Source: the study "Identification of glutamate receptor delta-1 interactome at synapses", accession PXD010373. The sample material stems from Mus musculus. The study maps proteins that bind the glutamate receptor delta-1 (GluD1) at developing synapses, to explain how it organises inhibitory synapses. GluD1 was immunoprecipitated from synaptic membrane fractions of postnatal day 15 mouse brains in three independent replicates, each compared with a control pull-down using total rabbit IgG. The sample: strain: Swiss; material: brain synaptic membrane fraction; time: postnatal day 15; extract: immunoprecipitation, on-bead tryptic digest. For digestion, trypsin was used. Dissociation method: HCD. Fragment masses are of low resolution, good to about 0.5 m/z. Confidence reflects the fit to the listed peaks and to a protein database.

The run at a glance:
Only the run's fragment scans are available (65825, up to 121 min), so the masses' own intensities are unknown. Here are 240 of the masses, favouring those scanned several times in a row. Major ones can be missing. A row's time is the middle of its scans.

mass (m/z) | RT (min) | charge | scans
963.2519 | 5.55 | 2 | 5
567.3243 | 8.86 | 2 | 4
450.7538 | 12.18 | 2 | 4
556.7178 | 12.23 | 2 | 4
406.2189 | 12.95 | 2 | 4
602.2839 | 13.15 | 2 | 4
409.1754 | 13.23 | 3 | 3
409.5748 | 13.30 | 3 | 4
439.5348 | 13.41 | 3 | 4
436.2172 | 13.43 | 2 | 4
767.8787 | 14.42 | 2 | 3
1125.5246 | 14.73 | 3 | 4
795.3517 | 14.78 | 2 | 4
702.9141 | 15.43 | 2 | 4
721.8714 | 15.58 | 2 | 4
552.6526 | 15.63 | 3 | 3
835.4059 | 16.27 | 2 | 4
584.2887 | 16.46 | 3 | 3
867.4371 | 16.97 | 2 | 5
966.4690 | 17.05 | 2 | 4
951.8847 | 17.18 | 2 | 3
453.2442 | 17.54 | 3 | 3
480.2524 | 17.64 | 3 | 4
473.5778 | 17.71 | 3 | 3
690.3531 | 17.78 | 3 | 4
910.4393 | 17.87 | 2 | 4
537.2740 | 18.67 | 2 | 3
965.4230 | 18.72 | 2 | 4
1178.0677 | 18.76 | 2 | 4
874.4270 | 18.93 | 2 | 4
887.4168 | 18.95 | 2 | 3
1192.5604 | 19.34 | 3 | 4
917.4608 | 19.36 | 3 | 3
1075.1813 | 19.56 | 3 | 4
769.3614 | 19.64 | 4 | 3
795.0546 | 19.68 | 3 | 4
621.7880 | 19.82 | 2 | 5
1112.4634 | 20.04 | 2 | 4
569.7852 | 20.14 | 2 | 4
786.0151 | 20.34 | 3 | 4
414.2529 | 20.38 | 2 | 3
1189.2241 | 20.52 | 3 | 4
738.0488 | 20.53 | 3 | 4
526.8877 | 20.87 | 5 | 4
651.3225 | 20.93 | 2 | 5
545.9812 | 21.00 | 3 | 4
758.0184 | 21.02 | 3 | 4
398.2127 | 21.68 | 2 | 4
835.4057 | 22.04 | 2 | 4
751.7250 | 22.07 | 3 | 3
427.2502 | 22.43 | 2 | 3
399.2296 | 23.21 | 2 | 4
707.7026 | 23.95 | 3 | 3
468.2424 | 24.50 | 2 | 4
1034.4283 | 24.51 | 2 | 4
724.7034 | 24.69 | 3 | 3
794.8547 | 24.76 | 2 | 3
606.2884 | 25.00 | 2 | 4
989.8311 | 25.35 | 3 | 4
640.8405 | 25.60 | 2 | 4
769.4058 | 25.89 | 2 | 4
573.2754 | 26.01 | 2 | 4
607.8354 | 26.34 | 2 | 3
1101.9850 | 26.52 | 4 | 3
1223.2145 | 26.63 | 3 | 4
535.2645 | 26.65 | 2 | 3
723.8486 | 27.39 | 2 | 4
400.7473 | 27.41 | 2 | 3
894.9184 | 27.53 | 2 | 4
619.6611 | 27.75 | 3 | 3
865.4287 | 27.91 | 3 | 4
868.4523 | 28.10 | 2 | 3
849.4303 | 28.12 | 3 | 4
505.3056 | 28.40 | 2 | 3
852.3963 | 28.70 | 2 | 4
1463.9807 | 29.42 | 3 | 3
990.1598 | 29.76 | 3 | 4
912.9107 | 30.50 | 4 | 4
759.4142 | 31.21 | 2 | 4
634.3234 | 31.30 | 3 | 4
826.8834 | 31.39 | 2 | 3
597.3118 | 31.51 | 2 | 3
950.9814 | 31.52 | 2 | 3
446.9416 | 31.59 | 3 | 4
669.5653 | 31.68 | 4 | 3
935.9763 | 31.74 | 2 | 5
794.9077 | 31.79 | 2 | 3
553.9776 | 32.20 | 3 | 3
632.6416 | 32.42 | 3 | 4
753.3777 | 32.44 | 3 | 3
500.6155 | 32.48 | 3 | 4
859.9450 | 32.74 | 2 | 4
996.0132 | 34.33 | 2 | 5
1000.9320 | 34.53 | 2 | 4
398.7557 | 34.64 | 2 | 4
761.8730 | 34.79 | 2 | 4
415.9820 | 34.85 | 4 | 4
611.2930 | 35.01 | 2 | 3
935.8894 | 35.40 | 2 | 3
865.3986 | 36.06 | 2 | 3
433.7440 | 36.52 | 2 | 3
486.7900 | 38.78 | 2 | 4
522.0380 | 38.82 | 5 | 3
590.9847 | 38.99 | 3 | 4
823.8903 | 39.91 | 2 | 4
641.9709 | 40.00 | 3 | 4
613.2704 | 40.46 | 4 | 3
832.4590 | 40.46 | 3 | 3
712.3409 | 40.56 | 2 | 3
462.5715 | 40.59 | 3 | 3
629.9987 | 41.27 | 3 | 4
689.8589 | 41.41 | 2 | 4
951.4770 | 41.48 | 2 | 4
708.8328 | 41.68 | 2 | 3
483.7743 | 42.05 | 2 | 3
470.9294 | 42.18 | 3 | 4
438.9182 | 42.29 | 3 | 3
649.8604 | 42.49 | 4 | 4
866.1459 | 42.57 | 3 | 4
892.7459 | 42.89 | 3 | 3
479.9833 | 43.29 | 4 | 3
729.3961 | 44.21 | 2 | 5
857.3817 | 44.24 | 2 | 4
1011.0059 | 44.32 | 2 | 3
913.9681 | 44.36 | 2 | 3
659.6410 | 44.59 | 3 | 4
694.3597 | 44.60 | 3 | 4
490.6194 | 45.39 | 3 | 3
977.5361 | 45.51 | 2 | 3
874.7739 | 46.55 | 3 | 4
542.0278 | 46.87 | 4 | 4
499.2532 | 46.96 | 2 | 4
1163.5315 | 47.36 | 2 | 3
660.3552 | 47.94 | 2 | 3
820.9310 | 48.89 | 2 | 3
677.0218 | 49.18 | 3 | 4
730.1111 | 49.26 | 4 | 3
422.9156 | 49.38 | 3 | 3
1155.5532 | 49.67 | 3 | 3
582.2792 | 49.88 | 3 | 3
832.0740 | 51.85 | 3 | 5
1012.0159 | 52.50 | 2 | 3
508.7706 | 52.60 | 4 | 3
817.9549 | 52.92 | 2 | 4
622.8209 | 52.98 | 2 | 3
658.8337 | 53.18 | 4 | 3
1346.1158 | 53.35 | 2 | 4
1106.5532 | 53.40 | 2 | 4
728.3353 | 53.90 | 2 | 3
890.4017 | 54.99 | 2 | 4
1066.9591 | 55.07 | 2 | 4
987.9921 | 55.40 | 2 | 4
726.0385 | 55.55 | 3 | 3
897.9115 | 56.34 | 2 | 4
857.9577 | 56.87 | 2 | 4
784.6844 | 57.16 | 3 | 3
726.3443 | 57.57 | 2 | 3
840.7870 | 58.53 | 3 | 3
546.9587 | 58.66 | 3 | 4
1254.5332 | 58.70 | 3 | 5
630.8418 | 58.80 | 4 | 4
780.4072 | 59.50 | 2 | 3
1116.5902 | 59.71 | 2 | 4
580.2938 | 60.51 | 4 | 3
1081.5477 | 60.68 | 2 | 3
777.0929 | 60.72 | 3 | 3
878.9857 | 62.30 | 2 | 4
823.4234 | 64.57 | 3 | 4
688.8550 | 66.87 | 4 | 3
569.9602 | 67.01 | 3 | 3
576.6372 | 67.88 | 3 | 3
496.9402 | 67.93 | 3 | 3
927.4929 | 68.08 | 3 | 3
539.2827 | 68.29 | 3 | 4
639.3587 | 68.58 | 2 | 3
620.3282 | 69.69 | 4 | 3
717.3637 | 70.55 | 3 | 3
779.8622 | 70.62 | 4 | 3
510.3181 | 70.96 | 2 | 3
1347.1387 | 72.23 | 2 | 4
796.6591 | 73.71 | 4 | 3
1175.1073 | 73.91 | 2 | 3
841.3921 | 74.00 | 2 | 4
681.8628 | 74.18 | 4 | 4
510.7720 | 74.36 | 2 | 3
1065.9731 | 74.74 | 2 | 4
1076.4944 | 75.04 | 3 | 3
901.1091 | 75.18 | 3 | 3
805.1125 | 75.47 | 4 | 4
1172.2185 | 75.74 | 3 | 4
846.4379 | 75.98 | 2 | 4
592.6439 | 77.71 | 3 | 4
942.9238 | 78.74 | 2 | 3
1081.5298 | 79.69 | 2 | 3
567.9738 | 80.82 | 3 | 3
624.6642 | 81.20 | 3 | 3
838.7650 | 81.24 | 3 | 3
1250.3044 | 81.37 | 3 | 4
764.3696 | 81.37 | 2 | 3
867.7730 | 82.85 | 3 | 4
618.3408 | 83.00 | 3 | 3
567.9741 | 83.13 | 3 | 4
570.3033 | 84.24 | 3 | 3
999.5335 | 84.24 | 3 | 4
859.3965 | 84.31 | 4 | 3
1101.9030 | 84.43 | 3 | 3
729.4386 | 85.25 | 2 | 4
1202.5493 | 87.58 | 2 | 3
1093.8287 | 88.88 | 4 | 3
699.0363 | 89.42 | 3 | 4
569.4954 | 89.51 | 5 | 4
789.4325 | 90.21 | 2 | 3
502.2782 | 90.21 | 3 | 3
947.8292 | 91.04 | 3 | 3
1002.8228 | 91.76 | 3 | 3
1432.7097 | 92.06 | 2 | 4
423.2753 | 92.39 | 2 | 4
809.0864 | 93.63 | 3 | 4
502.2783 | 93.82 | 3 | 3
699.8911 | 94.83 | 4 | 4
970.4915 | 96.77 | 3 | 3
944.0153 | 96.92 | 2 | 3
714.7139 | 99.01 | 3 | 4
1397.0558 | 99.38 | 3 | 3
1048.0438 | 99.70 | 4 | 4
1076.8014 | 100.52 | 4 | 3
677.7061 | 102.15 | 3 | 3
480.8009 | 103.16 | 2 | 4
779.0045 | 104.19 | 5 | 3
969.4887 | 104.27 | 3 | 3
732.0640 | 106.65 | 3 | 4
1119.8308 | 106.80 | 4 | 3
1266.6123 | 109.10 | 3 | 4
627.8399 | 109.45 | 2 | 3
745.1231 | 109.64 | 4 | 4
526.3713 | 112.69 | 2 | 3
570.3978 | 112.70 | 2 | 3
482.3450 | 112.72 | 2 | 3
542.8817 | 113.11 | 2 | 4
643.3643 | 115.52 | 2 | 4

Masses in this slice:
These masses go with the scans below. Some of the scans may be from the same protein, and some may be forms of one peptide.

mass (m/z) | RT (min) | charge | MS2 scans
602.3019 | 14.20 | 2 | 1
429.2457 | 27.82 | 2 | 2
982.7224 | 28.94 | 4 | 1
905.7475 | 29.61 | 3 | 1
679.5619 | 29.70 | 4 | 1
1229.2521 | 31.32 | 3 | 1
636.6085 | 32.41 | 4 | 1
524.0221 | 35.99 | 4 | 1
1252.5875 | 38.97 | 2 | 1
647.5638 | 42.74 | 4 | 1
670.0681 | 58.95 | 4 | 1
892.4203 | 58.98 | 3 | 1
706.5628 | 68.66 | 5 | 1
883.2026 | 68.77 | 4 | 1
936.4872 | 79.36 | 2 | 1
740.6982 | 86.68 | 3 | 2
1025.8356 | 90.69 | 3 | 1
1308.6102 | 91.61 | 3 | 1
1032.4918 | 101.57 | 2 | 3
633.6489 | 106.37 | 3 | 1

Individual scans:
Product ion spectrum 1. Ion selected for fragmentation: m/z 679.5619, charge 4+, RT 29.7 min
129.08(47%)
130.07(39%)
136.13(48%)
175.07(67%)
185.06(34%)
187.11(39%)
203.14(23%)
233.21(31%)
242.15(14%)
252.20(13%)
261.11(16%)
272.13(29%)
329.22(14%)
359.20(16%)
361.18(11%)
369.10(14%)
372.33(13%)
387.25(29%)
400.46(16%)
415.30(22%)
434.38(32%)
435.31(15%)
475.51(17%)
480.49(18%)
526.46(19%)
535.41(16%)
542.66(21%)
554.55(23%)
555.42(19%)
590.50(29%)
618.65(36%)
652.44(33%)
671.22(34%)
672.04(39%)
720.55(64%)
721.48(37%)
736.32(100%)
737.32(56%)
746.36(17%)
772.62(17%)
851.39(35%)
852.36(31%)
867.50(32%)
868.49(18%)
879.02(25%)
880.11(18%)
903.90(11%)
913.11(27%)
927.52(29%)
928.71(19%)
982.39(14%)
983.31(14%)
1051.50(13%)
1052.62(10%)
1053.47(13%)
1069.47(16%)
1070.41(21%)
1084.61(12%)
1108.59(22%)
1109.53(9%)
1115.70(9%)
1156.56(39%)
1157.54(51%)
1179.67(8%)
Annotated peaks:
175.07: y(1) +R
867.50: y(7)
434.38: y(7)^2
1051.50: y(9) +PS
526.46: y(9)^2
1108.59: y(10) +G
1179.67: y(11) +A
590.50: y(11)^2
672.04: y(12)^2 +Y
720.55: y(13)^2 +P
879.02: y(16)^2 +PGY
927.52: y(17)^2 +P
618.65: y(17)^3
361.18: b(4)
272.13: b(3)-H2O
136.13: Imm-Y
868.49: y(7) isotope
1109.53: y(10) isotope
Peptide call: MSAAVEDASPPGYPYAGPSPSAHHYR (secure, 99%)
Source protein: USP6 N-terminal-like protein (Usp6nl, Q80XC3)

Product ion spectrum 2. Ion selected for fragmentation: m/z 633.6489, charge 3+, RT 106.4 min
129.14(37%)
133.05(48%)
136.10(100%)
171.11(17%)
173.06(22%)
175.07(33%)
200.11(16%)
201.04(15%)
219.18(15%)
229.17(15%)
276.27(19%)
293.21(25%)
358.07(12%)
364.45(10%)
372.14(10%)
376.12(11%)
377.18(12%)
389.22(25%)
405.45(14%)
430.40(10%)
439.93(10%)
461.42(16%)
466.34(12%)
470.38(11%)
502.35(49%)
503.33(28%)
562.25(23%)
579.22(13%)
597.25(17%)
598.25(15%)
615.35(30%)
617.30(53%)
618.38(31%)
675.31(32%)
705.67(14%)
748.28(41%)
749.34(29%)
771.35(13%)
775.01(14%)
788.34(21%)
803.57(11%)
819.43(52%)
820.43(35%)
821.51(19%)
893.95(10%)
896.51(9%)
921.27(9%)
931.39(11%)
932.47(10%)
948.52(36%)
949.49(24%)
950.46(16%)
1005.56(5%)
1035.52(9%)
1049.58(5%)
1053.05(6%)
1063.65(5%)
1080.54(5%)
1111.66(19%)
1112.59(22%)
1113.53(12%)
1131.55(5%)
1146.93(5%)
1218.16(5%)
Annotated peaks:
175.07: y(1) +R
276.27: y(2) +T
389.22: y(3) +L
502.35: y(4) +L
617.30: y(5) +D
748.28: y(6) +M
819.43: y(7) +A
948.52: y(8) +E
1111.66: y(9) +Y
171.11: b(2) +IG
675.31: b(8)
788.34: b(9) +I
1080.54: b(11) +YE
803.57: b(16)-H2O^2
200.11: a(3)
136.10: Imm-Y
820.43: y(7) isotope
949.49: y(8) isotope
Peptide call: IGGGGFGEIYEAMDLLTR (secure, 99%)
Source protein: Tau-tubulin kinase 1 (Ttbk1, Q6PCN3)

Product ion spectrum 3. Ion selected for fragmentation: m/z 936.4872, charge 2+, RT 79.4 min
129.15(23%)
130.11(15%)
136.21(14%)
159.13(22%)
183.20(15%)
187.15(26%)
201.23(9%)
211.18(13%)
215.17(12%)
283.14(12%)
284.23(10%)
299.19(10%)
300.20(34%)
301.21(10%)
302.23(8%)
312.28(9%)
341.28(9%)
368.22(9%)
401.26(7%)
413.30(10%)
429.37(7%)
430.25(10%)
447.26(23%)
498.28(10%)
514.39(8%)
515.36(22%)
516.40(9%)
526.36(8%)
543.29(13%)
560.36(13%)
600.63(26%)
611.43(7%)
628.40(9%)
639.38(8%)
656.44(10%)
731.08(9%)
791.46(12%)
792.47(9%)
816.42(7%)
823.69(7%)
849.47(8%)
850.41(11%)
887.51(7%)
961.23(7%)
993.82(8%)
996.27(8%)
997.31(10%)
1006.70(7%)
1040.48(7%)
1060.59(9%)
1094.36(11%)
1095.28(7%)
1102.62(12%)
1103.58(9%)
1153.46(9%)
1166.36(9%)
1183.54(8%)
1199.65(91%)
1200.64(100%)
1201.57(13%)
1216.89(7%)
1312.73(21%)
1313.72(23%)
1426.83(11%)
Annotated peaks:
515.36: y(4)
628.40: y(5) +L
791.46: y(6) +Y
1102.62: y(9) +PVD
1199.65: y(10) +P
600.63: y(10)^2
1312.73: y(11) +L
300.20: b(3) +NGQ
447.26: b(4) +F
560.36: b(5) +I
401.26: y(3)-NH3
498.28: y(4)-NH3
611.43: y(5)-NH3
283.14: b(3)-NH3
429.37: b(4)-H2O
430.25: b(4)-NH3
543.29: b(5)-NH3
656.44: b(6)-NH3
849.47: b(8)-H2O
850.41: b(8)-NH3
1426.83: a(13)
136.21: Imm-Y
516.40: y(4) isotope
1103.58: y(9) isotope
Peptide call: NGQFILPPVDYLPENR (secure, 99%)
Source protein: USP6 N-terminal-like protein (Usp6nl, Q80XC3)

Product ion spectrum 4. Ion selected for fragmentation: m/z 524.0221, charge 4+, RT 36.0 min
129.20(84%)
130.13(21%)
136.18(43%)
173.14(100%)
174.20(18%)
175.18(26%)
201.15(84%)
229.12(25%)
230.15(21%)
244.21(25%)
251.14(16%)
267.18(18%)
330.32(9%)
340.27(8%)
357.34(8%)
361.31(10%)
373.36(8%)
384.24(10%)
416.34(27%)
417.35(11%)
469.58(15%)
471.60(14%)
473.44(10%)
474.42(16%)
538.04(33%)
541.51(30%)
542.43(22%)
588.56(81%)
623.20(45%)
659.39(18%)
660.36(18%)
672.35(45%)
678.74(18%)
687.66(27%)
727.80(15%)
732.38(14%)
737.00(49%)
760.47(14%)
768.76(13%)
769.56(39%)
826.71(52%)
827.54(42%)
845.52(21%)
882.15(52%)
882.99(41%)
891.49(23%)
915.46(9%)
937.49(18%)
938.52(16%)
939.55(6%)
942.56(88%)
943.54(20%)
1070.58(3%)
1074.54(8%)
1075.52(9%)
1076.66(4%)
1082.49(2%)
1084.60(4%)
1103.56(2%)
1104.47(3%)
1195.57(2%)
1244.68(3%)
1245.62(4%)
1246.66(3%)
Annotated peaks:
175.18: y(1) +R
416.34: y(3) +KL
659.39: y(5) +KD
330.32: y(5)^2
937.49: y(7) +YD
469.58: y(7)^2
1074.54: y(8) +H
538.04: y(8)^2
1244.68: y(10) +GL
623.20: y(10)^2
687.66: y(11)^2 +E
768.76: y(12)^2 +Y
826.71: y(13)^2 +D
201.15: b(2) +IS
660.36: b(11)^2
173.14: a(2)
136.18: Imm-Y
417.35: y(3) isotope
Peptide call: ISLQDYEGLHYDKDKLR (secure, 99%)
Source protein: Diacylglycerol kinase iota (Dgki, D3YWQ0)

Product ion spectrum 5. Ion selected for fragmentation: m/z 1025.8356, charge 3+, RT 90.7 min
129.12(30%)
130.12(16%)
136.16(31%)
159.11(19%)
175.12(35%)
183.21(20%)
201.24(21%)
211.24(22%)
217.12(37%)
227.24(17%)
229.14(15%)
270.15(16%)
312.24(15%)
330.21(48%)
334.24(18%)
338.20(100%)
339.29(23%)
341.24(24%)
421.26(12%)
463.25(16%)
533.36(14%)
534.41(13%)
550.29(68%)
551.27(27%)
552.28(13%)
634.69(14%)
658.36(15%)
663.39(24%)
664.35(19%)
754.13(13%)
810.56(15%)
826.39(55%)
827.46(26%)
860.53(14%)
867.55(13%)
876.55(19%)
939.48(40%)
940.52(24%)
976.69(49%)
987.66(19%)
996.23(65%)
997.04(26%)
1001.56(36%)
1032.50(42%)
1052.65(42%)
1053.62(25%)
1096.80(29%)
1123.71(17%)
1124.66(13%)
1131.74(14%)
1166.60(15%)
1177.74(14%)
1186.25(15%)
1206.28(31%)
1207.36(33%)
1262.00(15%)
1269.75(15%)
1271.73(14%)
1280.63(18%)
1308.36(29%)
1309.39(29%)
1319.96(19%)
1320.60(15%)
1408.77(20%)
Annotated peaks:
175.12: y(1) +R
338.20: y(2) +Y
227.24: y(3)^2 +D
550.29: y(4) +P
663.39: y(5) +I
826.39: y(6) +Y
939.48: y(7) +L
1052.65: y(8) +L
1123.71: y(9) +A
1408.77: y(12) +GNN
996.23: y(17)^2
1177.74: y(20)^2 +YSL
1206.28: y(21)^2 +G
1308.36: y(23)^2 +GF
217.12: b(2) +TD
330.21: b(3) +L
976.69: b(18)^2
1207.36: b(22)^2
312.24: b(3)-H2O
136.16: Imm-Y
551.27: y(4) isotope
827.46: y(6) isotope
940.52: y(7) isotope
1053.62: y(8) isotope
1124.66: y(9) isotope
Peptide call: TDLMGFGYSLPDQNKGNNALLYIPDYR (secure, 99%)
Source protein: a variant or close relative of Roundabout homolog 2 (Robo2, Q7TPD3)

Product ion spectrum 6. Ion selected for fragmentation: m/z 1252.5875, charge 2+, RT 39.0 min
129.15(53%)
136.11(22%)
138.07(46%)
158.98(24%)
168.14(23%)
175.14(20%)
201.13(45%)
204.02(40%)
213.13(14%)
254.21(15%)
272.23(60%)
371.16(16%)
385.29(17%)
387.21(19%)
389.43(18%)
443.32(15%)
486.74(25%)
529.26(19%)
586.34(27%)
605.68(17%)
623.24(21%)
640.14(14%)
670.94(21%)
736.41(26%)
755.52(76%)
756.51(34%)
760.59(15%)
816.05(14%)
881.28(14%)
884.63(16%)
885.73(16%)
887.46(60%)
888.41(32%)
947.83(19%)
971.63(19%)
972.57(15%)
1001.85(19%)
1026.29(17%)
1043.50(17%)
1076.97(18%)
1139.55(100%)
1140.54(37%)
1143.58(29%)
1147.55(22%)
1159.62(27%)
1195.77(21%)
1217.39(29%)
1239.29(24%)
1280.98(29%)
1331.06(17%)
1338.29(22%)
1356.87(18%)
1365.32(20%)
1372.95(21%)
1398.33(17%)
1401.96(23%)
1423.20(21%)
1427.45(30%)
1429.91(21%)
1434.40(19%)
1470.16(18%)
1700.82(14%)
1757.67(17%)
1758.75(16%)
Annotated peaks:
175.14: y(1) +R
272.23: y(2) +P
385.29: y(3) +L
755.52: y(7)
884.63: y(8) +E
971.63: y(9) +S
1139.55: y(11) +PA
1700.82: y(16)
1757.67: y(17) +G
1217.39: y(24)^2
158.98: b(2) +AS
1365.32: b(14)
254.21: y(2)-H2O
371.16: b(4)-H2O
756.51: y(7) isotope
1140.54: y(11) isotope
1758.75: y(17) isotope
Peptide call: ASETLSGTGSEEDTPASEPTTALPR (secure, 99%)
Source protein: Tau-tubulin kinase 1 (Ttbk1, Q6PCN3)

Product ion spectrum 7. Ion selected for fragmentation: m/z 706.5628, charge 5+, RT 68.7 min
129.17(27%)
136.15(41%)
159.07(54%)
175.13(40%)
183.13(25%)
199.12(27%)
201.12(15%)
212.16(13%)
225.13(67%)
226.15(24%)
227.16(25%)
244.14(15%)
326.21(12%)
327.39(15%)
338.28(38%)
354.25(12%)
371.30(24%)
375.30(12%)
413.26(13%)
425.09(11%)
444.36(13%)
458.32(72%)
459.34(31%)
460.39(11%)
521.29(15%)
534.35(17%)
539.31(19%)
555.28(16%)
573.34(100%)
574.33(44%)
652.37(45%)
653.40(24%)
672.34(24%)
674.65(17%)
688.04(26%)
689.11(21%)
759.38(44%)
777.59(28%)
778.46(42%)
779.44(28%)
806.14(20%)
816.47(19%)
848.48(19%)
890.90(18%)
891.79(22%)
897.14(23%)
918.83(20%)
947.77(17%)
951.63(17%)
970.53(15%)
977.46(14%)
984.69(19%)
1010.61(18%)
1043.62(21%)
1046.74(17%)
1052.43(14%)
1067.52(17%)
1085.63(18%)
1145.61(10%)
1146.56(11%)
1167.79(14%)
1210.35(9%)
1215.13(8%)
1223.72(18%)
Annotated peaks:
175.13: y(1) +R
371.30: y(3) +PV
458.32: y(4) +S
573.34: y(5) +D
672.34: y(6) +V
759.38: y(7) +S
225.13: b(2) +SH
338.28: b(3) +L
539.31: b(5) +SN
652.37: b(6) +L
375.30: b(7)^2 +P
354.25: y(3)-NH3
555.28: y(5)-H2O
970.53: y(9)-NH3
521.29: b(5)-H2O
136.15: Imm-Y
574.33: y(5) isotope
653.40: b(6) isotope
Peptide call: SHLSNLPNYAAFQHIPFQAHGLPEVSVDSPVR selected as M+1 (probable, 95%)
Source protein: USP6 N-terminal-like protein (Usp6nl, Q80XC3)

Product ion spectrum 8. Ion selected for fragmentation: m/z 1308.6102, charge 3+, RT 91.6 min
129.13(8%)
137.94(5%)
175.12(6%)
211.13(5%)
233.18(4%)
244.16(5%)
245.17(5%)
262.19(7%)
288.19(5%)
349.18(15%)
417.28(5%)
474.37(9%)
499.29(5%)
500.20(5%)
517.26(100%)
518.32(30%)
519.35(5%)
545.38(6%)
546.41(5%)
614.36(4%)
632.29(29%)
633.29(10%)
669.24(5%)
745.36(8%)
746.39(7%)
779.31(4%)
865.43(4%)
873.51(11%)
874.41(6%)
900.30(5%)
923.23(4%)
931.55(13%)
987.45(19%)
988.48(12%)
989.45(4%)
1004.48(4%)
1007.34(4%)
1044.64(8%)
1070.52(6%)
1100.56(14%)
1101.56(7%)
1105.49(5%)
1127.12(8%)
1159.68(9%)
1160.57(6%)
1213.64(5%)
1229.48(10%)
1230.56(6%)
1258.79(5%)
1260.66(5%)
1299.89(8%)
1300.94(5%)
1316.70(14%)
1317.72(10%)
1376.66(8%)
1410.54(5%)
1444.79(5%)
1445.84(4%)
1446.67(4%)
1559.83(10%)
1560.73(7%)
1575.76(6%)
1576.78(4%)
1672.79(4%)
Annotated peaks:
175.12: y(1) +R
262.19: y(2) +S
349.18: y(3) +S
517.26: y(5) +PA
632.29: y(6) +D
745.36: y(7) +L
873.51: y(8) +Q
987.45: y(9) +N
1100.56: y(10) +L
1229.48: y(11) +E
1316.70: y(12) +S
1444.79: y(13) +Q
1559.83: y(14) +D
1672.79: y(15) +L
474.37: b(4)
545.38: b(5) +A
931.55: b(9)
1044.64: b(10) +L
1159.68: b(11) +D
1260.66: b(12) +T
1575.76: b(15) +DAE
244.16: y(2)-H2O
499.29: y(5)-H2O
500.20: y(5)-NH3
518.32: y(5) isotope
633.29: y(6) isotope
988.48: y(9) isotope
1101.56: y(10) isotope
1160.57: b(11) isotope
1317.72: y(12) isotope
1445.84: y(13) isotope
1560.73: y(14) isotope
1576.78: b(15) isotope
Peptide call: GFLRAPSSDLDTDAEGDDFELLDQSELNQLDPASSR (secure, 99%)
Source protein: Reticulophagy regulator 3 (Retreg3, Q9CQV4)

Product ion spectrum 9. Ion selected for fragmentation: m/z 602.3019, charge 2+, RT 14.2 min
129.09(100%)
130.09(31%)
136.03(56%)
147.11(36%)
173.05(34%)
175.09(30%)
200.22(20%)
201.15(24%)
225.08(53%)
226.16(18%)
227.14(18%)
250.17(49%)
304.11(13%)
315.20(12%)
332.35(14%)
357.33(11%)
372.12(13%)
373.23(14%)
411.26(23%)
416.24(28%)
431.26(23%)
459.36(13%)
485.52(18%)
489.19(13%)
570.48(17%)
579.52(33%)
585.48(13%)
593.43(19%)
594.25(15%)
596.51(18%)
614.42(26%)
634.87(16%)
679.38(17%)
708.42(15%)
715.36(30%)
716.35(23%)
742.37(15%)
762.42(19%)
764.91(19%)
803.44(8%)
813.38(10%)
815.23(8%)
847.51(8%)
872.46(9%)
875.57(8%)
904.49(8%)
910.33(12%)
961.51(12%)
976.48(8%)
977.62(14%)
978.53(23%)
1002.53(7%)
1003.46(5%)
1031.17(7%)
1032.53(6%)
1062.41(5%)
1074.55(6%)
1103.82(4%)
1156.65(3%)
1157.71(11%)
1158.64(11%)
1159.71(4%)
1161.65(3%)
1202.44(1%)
Annotated peaks:
147.11: y(1) +K
847.51: y(7)
1074.55: y(9) +AR
201.15: b(2) +EA
357.33: b(3) +R
485.52: b(4) +Q
614.42: b(5) +E
129.09: y(1)-H2O
459.36: y(4)-NH3
173.05: a(2)
593.43: precursor-H2O^2
Peptide call: EARQENSELK (secure, 99%)
Source protein: Protein FAM184B (Fam184b, Q0KK56)

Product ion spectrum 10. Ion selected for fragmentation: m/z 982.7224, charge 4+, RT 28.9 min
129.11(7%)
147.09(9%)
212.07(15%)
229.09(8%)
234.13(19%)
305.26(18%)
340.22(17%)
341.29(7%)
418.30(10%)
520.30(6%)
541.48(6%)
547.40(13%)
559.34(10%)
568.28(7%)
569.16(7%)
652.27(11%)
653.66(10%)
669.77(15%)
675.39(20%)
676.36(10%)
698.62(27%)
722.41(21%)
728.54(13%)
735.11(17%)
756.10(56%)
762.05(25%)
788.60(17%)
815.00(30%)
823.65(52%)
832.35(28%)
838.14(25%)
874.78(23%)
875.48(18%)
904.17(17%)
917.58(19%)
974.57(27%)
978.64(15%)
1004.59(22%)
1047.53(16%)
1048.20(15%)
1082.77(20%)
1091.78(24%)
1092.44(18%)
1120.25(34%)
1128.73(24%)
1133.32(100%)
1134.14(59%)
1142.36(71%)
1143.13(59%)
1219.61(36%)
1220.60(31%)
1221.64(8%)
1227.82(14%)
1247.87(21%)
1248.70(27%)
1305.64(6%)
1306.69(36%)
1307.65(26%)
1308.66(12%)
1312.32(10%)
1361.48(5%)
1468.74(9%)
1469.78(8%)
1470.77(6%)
Annotated peaks:
147.09: y(1) +K
234.13: y(2) +S
305.26: y(3) +A
418.30: y(4) +L
547.40: y(5) +E
675.39: y(6) +Q
917.58: y(8) +EI
1004.59: y(9) +S
1219.61: y(12) +GGT
1306.69: y(13) +S
823.65: y(16)^2 +PNQ
1312.32: y(25)^2
520.30: b(4)
541.48: b(9)^2
1305.64: b(11) +SH
1468.74: b(12) +Y
735.11: b(12)^2
1091.78: b(19)^2
1142.36: b(20)^2 +T
762.05: b(20)^3
1247.87: b(22)^2 +PN
832.35: b(22)^3
904.17: b(24)^3 +QS
129.11: y(1)-H2O
340.22: b(3)-NH3
1082.77: b(19)-H2O^2
1133.32: b(20)-H2O^2
653.66: b(11)^2 or y(13)^2
788.60: y(7) or y(23)^3
978.64: precursor-H2O^4
676.36: y(6) isotope
1220.60: y(12) isotope
1307.65: y(13) isotope
1469.78: b(12) isotope
Peptide call: SRLYPQAQHSHYPHYSASATPNQSGGTSEIQELASK (secure, 99%)
Source protein: Purine-rich element-binding protein gamma (Purg, Q8R4E6)

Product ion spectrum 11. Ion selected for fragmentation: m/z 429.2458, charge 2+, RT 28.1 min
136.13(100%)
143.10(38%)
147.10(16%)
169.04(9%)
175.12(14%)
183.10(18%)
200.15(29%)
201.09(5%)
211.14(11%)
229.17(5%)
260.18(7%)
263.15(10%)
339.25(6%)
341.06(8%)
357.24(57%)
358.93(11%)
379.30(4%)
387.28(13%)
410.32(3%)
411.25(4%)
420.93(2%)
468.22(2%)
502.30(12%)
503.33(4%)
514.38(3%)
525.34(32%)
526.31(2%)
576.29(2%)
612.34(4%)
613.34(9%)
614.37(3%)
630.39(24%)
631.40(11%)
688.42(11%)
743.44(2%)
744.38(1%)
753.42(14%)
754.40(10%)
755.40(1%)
Annotated peaks:
147.10: y(1) +K
502.30: y(5)
630.39: y(6) +Q
612.34: y(6)-H2O
613.34: y(6)-NH3
211.14: b(2)-NH3
339.25: b(3)-NH3
410.32: b(4)-NH3
200.15: a(2)
503.33: y(5) isotope
614.37: y(6)-NH3 isotope
631.40: y(6) isotope
Peptide call: LNQAVANK (probable, 90%)

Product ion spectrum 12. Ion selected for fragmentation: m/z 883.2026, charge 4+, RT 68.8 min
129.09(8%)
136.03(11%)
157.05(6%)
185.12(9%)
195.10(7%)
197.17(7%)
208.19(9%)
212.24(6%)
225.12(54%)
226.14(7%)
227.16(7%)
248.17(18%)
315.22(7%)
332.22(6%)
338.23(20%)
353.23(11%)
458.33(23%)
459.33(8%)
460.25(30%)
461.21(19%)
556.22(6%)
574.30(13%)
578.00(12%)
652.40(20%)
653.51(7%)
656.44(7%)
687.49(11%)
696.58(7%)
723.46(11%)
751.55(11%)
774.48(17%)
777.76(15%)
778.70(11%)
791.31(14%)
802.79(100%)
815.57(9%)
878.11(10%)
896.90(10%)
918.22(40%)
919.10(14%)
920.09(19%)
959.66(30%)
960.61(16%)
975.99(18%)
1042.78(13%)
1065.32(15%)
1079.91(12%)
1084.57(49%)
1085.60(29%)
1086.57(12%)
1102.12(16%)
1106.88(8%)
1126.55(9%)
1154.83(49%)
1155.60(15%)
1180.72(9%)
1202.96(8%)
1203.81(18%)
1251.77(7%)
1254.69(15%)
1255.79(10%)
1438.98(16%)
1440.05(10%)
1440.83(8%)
Annotated peaks:
458.33: y(4)
1084.57: y(10)
1254.69: y(12) +GL
696.58: y(13)^2 +H
918.22: y(17)^2
1251.77: y(23)^2
1438.98: y(26)^2 +PNY
959.66: y(26)^3
1102.12: y(30)^3
225.12: b(2) +SH
338.23: b(3) +L
652.40: b(6) +SNL
777.76: b(21)^3
815.57: b(22)^3 +L
157.05: y(1)-H2O
353.23: y(3)-H2O
556.22: y(5)-NH3
197.17: a(2)
1180.72: y(21)^2 or y(11)-NH3
136.03: Imm-Y
459.33: y(4) isotope
653.51: b(6) isotope
1085.60: y(10) isotope
1255.79: y(12) isotope
Peptide call: SHLSNLPNYAAFQHIPFQAHGLPEVSVDSPVR selected as M+2 (probable, 85%); alternatively other (outside chance, 15%)
Source protein: USP6 N-terminal-like protein (Usp6nl, Q80XC3)

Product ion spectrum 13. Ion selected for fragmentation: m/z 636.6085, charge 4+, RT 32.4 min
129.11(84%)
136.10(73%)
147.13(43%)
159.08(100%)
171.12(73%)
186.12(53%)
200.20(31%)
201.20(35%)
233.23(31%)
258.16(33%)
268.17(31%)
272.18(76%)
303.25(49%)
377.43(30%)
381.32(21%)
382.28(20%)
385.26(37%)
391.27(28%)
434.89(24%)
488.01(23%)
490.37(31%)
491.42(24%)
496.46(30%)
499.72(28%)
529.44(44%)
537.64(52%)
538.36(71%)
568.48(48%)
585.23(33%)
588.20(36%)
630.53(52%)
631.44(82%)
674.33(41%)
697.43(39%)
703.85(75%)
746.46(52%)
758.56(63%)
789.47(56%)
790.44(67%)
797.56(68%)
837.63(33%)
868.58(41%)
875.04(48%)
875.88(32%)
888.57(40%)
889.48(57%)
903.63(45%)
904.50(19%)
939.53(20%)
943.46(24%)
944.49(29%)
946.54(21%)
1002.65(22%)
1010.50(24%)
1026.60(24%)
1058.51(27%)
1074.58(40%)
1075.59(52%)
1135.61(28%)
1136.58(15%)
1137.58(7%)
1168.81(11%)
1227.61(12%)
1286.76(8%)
Annotated peaks:
529.44: y(4)
697.43: y(6) +PA
868.58: y(8) +NG
434.89: y(8)^2
939.53: y(9) +A
568.48: y(11)^2 +PV
758.56: y(15)^2
946.54: y(19)^2
159.08: b(2) +TG
889.48: b(9)
1026.60: b(10) +H
703.85: b(14)^2
837.63: b(17)^2 +PVA
272.18: y(2) or b(3)
Peptide call: TGLQHLAPAHPLGLPVANGPAKEPR selected as M+2 (secure, 99%)
Source protein: Diacylglycerol kinase iota (Dgki, D3YWQ0)

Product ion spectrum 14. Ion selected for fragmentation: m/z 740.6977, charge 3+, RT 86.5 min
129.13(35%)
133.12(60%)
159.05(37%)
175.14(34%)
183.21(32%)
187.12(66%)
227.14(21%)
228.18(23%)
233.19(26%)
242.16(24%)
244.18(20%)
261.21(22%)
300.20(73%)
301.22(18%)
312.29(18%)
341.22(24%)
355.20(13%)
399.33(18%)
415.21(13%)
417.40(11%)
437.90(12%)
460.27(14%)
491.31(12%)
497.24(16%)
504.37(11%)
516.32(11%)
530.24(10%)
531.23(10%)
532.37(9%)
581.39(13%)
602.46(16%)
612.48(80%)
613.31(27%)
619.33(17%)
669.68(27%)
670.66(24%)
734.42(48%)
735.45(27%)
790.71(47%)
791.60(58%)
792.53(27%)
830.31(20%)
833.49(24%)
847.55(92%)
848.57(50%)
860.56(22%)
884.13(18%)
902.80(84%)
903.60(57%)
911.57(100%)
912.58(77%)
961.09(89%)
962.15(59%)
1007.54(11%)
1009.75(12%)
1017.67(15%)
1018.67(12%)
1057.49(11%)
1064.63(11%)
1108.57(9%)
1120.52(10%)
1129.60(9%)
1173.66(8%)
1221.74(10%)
Annotated peaks:
175.14: y(1) +R
460.27: y(3) +ER
437.90: y(7)^2
531.23: y(9)^2 +GE
612.48: y(10)^2 +Y
669.68: y(11)^2 +D
734.42: y(12)^2 +E
790.71: y(13)^2 +I
847.55: y(14)^2 +L
911.57: y(15)^2 +Q
961.09: y(16)^2 +V
1017.67: y(17)^2 +L
187.12: b(2) +DA
300.20: b(3) +L
399.33: b(4) +V
159.05: a(2)
Peptide call: DALVQLIEDYGEGDIEERR (secure, 99%)
Source protein: Purine-rich element-binding protein gamma (Purg, Q8R4E6)

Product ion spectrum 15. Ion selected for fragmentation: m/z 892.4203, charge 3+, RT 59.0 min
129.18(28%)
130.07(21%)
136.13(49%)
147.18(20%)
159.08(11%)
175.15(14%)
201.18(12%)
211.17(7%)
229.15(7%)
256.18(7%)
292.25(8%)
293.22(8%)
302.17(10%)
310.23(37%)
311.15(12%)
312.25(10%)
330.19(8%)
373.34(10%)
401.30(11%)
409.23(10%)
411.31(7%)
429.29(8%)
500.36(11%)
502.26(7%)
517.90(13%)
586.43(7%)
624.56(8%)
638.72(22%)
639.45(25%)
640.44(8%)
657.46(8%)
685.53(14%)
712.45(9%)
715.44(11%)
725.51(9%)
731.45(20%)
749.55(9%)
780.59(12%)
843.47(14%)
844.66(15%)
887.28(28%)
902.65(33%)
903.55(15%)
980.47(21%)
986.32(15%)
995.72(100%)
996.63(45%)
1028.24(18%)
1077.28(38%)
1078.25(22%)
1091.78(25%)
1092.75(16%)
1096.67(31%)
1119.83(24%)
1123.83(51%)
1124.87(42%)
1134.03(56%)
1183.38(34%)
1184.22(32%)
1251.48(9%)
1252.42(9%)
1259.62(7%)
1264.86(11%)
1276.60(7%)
Annotated peaks:
147.18: y(1) +K
310.23: y(2) +Y
409.23: y(3) +V
685.53: y(5) +YL
517.90: b(9)^2
1276.60: b(11) +IE
638.72: b(11)^2
780.59: b(13)^2 +PW
902.65: b(15)^2 +ED
995.72: b(17)^2 +AD
1077.28: b(18)^2 +Y
1183.38: b(20)^2 +LV
1264.86: b(21)^2 +Y
129.18: y(1)-H2O
292.25: y(2)-H2O
293.22: y(2)-NH3
887.28: b(8)-H2O
1259.62: b(11)-NH3
986.32: y(8) or b(17)-H2O^2
136.13: Imm-Y
159.08: Imm-W
Peptide call: YDRGREGAEIEPWEDADYLVYK selected as M+1 (secure, 99%)
Source protein: USP6 N-terminal-like protein (Usp6nl, Q80XC3)

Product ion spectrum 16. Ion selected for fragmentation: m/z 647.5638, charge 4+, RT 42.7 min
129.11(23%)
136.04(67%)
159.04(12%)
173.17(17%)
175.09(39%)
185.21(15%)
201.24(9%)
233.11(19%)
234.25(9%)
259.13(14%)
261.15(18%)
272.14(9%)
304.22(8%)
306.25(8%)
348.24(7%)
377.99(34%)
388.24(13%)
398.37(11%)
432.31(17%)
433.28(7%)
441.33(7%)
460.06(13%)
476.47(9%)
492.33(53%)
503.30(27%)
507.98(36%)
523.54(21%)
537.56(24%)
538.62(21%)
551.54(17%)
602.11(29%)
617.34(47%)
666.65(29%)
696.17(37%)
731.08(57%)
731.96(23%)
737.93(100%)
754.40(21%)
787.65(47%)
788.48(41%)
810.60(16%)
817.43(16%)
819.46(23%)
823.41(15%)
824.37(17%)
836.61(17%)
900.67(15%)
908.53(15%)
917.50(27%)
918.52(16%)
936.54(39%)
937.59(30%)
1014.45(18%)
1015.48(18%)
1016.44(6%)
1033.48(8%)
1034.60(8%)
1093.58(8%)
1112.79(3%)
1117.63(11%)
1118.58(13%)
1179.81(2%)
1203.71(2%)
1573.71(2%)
Annotated peaks:
175.09: y(1) +R
432.31: y(4) +AAD
503.30: y(5) +A
617.34: y(6) +N
754.40: y(7) +H
377.99: y(7)^2
917.50: y(8) +Y
1014.45: y(9) +P
507.98: y(9)^2
551.54: y(14)^3
201.24: b(2) +VT
823.41: b(7)
936.54: b(8) +L
537.56: b(9)^2 +H
602.11: b(10)^2 +E
666.65: b(11)^2 +E
731.08: b(12)^2 +E
1573.71: b(13) +L
787.65: b(13)^2
272.14: y(2)-H2O
817.43: y(14)-H2O^2
173.17: a(2)
908.53: a(8) or b(15)-H2O^2
136.04: Imm-Y
433.28: y(4) isotope
937.59: b(8) isotope
Peptide call: VTDRFGFLHEEELPYHNAAADR (secure, 99%)
Source protein: USP6 N-terminal-like protein (Usp6nl, Q80XC3)

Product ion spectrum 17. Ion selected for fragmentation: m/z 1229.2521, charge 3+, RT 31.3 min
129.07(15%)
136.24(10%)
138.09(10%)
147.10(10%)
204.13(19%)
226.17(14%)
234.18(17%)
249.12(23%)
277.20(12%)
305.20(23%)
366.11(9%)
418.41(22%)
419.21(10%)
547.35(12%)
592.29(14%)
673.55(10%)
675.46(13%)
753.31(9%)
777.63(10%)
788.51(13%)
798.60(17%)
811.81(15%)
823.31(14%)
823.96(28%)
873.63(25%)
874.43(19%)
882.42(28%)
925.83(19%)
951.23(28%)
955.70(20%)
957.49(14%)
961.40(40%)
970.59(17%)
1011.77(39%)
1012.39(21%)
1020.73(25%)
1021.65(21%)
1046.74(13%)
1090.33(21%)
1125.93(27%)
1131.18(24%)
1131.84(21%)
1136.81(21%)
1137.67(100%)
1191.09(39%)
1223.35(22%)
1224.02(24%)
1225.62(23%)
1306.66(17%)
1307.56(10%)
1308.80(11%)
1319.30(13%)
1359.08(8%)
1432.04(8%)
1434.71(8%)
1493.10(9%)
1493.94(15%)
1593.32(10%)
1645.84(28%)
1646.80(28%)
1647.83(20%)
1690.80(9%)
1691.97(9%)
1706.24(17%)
Annotated peaks:
147.10: y(1) +K
234.18: y(2) +S
305.20: y(3) +A
418.41: y(4) +L
547.35: y(5) +E
675.46: y(6) +Q
788.51: y(7) +I
1306.66: y(13)
1434.71: y(14) +Q
1645.84: y(16) +PN
1493.10: y(28)^2
1191.09: y(33)^3
277.20: b(2) +LY
1225.62: b(10)
811.81: b(13)^2 +PHY
1020.73: b(18)^2
1125.93: b(20)^2 +PN
1690.80: b(31)^2
129.07: y(1)-H2O
1011.77: b(18)-H2O^2
249.12: a(2)
961.40: b(17)-H2O^2 or b(17)-NH3^2
136.24: Imm-Y
1307.56: y(13) isotope
1646.80: y(16) isotope
Peptide call: LYPQAQHSHYPHYSASATPNQSGGTSEIQELASK selected as M+1 (probable, 90%)
Source protein: Purine-rich element-binding protein gamma (Purg, Q8R4E6)

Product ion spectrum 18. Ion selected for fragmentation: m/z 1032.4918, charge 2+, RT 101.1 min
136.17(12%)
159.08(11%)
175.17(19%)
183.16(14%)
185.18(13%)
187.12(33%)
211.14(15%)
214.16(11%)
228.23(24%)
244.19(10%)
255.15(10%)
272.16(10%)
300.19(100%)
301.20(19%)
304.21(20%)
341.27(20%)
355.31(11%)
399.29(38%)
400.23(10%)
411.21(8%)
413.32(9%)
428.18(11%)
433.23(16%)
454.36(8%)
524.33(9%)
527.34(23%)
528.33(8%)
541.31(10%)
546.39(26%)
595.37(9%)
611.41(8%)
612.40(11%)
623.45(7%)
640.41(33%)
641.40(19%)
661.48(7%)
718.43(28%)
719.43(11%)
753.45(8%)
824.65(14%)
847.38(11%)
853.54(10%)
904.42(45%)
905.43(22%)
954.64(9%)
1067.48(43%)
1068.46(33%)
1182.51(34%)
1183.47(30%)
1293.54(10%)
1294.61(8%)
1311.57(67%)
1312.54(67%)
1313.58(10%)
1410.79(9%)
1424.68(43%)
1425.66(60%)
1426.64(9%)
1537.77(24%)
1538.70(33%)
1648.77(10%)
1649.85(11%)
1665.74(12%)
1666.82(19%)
Compared with scan 14, the neutral mass is about 156.10 Da lighter. Recurring here: that scan's b(2), b(3), b(4) and y(1). Shifted by that mass: scan 14's y(3) to 304.21 (y(2) here).
Annotated peaks:
175.17: y(1) +R
304.21: y(2) +E
433.23: y(3) +E
546.39: y(4) +I
661.48: y(5) +D
718.43: y(6) +G
847.38: y(7) +E
904.42: y(8) +G
1067.48: y(9) +Y
1182.51: y(10) +D
1311.57: y(11) +E
1424.68: y(12) +I
1537.77: y(13) +L
1665.74: y(14) +Q
187.12: b(2) +DA
300.19: b(3) +L
399.29: b(4) +V
527.34: b(5) +Q
640.41: b(6) +L
753.45: b(7) +I
1293.54: y(11)-H2O
1648.77: y(14)-NH3
824.65: y(14)-H2O^2
623.45: b(6)-NH3
159.08: a(2)
272.16: a(3)
612.40: a(6)
136.17: Imm-Y
400.23: b(4) isotope
719.43: y(6) isotope
905.43: y(8) isotope
1068.46: y(9) isotope
1183.47: y(10) isotope
1294.61: y(11)-H2O isotope
1312.54: y(11) isotope
1649.85: y(14)-NH3 isotope
Peptide call: DALVQLIEDYGEGDIEER (secure, 99%)
Source protein: Purine-rich element-binding protein gamma (Purg, Q8R4E6)

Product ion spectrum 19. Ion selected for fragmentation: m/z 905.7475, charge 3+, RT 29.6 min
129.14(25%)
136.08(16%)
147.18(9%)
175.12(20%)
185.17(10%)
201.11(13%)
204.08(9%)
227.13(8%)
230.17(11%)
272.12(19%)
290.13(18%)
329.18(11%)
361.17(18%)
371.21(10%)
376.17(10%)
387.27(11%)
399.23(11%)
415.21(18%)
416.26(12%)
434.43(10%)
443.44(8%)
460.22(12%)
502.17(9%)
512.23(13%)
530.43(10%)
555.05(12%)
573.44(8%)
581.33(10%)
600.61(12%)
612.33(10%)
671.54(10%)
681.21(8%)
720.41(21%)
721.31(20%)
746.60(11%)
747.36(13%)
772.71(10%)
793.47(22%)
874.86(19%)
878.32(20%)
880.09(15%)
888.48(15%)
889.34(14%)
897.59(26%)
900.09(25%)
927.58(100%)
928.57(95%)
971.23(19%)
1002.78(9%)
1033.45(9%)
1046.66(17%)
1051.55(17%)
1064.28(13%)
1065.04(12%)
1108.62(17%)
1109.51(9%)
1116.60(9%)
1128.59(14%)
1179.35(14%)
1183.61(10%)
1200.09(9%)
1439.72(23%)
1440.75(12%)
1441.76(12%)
The same neutral mass as scan 1, in a different charge state and at about the same time. Recurring here: scan 1's b(4), y(1), y(7)^2, y(9), y(10), y(13)^2 and y(17)^2.
Annotated peaks:
175.12: y(1) +R
612.33: y(4) +HHY
434.43: y(7)^2 +PSA
1051.55: y(9) +PS
1108.62: y(10) +G
1439.72: y(13) +PYA
720.41: y(13)^2
927.58: y(17)^2
971.23: y(18)^2 +S
1064.28: y(20)^2 +DA
1128.59: y(21)^2 +E
290.13: b(3) +MSA
361.17: b(4) +A
460.22: b(5) +V
201.11: b(2)-H2O
272.12: b(3)-H2O
900.09: precursor-H2O^3
136.08: Imm-Y
1109.51: y(10) isotope
1440.75: y(13) isotope
Peptide call: MSAAVEDASPPGYPYAGPSPSAHHYR (secure, 99%)
Source protein: USP6 N-terminal-like protein (Usp6nl, Q80XC3)

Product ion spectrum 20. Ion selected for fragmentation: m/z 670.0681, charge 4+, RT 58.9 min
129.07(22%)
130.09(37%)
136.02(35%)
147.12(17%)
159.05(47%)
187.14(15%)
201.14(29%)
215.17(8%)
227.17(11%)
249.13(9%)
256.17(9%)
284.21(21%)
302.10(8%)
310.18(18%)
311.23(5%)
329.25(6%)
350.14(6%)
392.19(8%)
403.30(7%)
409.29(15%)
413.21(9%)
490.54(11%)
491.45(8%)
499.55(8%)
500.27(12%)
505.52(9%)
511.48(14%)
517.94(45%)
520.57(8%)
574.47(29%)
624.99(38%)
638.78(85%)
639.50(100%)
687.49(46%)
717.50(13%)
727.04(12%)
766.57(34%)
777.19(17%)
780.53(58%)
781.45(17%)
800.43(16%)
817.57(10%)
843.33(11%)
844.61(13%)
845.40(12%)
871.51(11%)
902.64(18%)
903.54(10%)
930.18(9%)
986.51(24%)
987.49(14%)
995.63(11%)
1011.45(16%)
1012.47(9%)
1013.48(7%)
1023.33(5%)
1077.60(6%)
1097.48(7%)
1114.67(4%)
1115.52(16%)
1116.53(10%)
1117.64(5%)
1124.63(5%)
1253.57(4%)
Annotated peaks:
147.12: y(1) +K
310.18: y(2) +Y
409.29: y(3) +V
800.43: y(6) +DYL
871.51: y(7) +A
986.51: y(8) +D
1115.52: y(9) +E
517.94: b(9)^2
574.47: b(10)^2 +I
638.78: b(11)^2 +E
687.49: b(12)^2 +P
780.53: b(13)^2 +W
902.64: b(15)^2 +ED
995.63: b(17)^2 +AD
129.07: y(1)-H2O
130.09: y(1)-NH3
392.19: y(3)-NH3
1097.48: y(9)-H2O
1124.63: b(19)-H2O^2
136.02: Imm-Y
159.05: Imm-W
987.49: y(8) isotope
1116.53: y(9) isotope
Peptide call: YDRGREGAEIEPWEDADYLVYK selected as M+3 (secure, 99%)
Source protein: USP6 N-terminal-like protein (Usp6nl, Q80XC3)

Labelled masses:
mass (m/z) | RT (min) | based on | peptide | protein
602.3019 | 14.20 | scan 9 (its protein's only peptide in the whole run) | EARQENSELK | Fam184b (rests on one peptide)
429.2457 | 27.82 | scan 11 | LNQAVANK | -
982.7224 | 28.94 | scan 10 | SRLYPQAQHSHYPHYSASATPNQSGGTSEIQELASK | Purg
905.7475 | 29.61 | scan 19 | MSAAVEDASPPGYPYAGPSPSAHHYR | Usp6nl
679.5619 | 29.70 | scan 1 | MSAAVEDASPPGYPYAGPSPSAHHYR | Usp6nl
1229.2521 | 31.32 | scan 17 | LYPQAQHSHYPHYSASATPNQSGGTSEIQELASK selected as M+1 | Purg
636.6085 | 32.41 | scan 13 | TGLQHLAPAHPLGLPVANGPAKEPR selected as M+2 | Dgki
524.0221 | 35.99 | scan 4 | ISLQDYEGLHYDKDKLR | Dgki
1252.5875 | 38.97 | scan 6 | ASETLSGTGSEEDTPASEPTTALPR | Ttbk1
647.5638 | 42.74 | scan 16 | VTDRFGFLHEEELPYHNAAADR | Usp6nl
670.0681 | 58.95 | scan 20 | YDRGREGAEIEPWEDADYLVYK selected as M+3 | Usp6nl
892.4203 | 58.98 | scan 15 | YDRGREGAEIEPWEDADYLVYK selected as M+1 | Usp6nl
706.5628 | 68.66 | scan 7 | SHLSNLPNYAAFQHIPFQAHGLPEVSVDSPVR selected as M+1 | Usp6nl
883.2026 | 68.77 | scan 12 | SHLSNLPNYAAFQHIPFQAHGLPEVSVDSPVR selected as M+2 | Usp6nl
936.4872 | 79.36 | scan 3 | NGQFILPPVDYLPENR | Usp6nl
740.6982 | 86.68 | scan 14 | DALVQLIEDYGEGDIEERR | Purg
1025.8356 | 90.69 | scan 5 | TDLMGFGYSLPDQNKGNNALLYIPDYR | a variant or close relative of Robo2
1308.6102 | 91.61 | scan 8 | GFLRAPSSDLDTDAEGDDFELLDQSELNQLDPASSR | Retreg3
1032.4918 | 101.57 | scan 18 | DALVQLIEDYGEGDIEER | Purg
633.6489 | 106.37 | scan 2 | IGGGGFGEIYEAMDLLTR | Ttbk1

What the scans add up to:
- Scans 1, 3, 7, 12, 15, 16, 19 and 20: 5 peptides of USP6 N-terminal-like protein (Usp6nl, Q80XC3). These scans cover residues 22-65, 707-722, 747-778 and 781-806 of its 819 residues.
- Scans 2 and 6: 2 peptides of Tau-tubulin kinase 1 (Ttbk1, Q6PCN3). These scans cover residues 40-57 and 1113-1137 of its 1308 residues.
- Scans 4 and 13: 2 peptides of Diacylglycerol kinase iota (Dgki, D3YWQ0). These scans cover residues 135-159 and 726-742 of its 1050 residues.
- Scans 10, 14, 17 and 18: 4 peptides of Purine-rich element-binding protein gamma (Purg, Q8R4E6). These scans cover residues 31-66 and 237-255 of its 350 residues.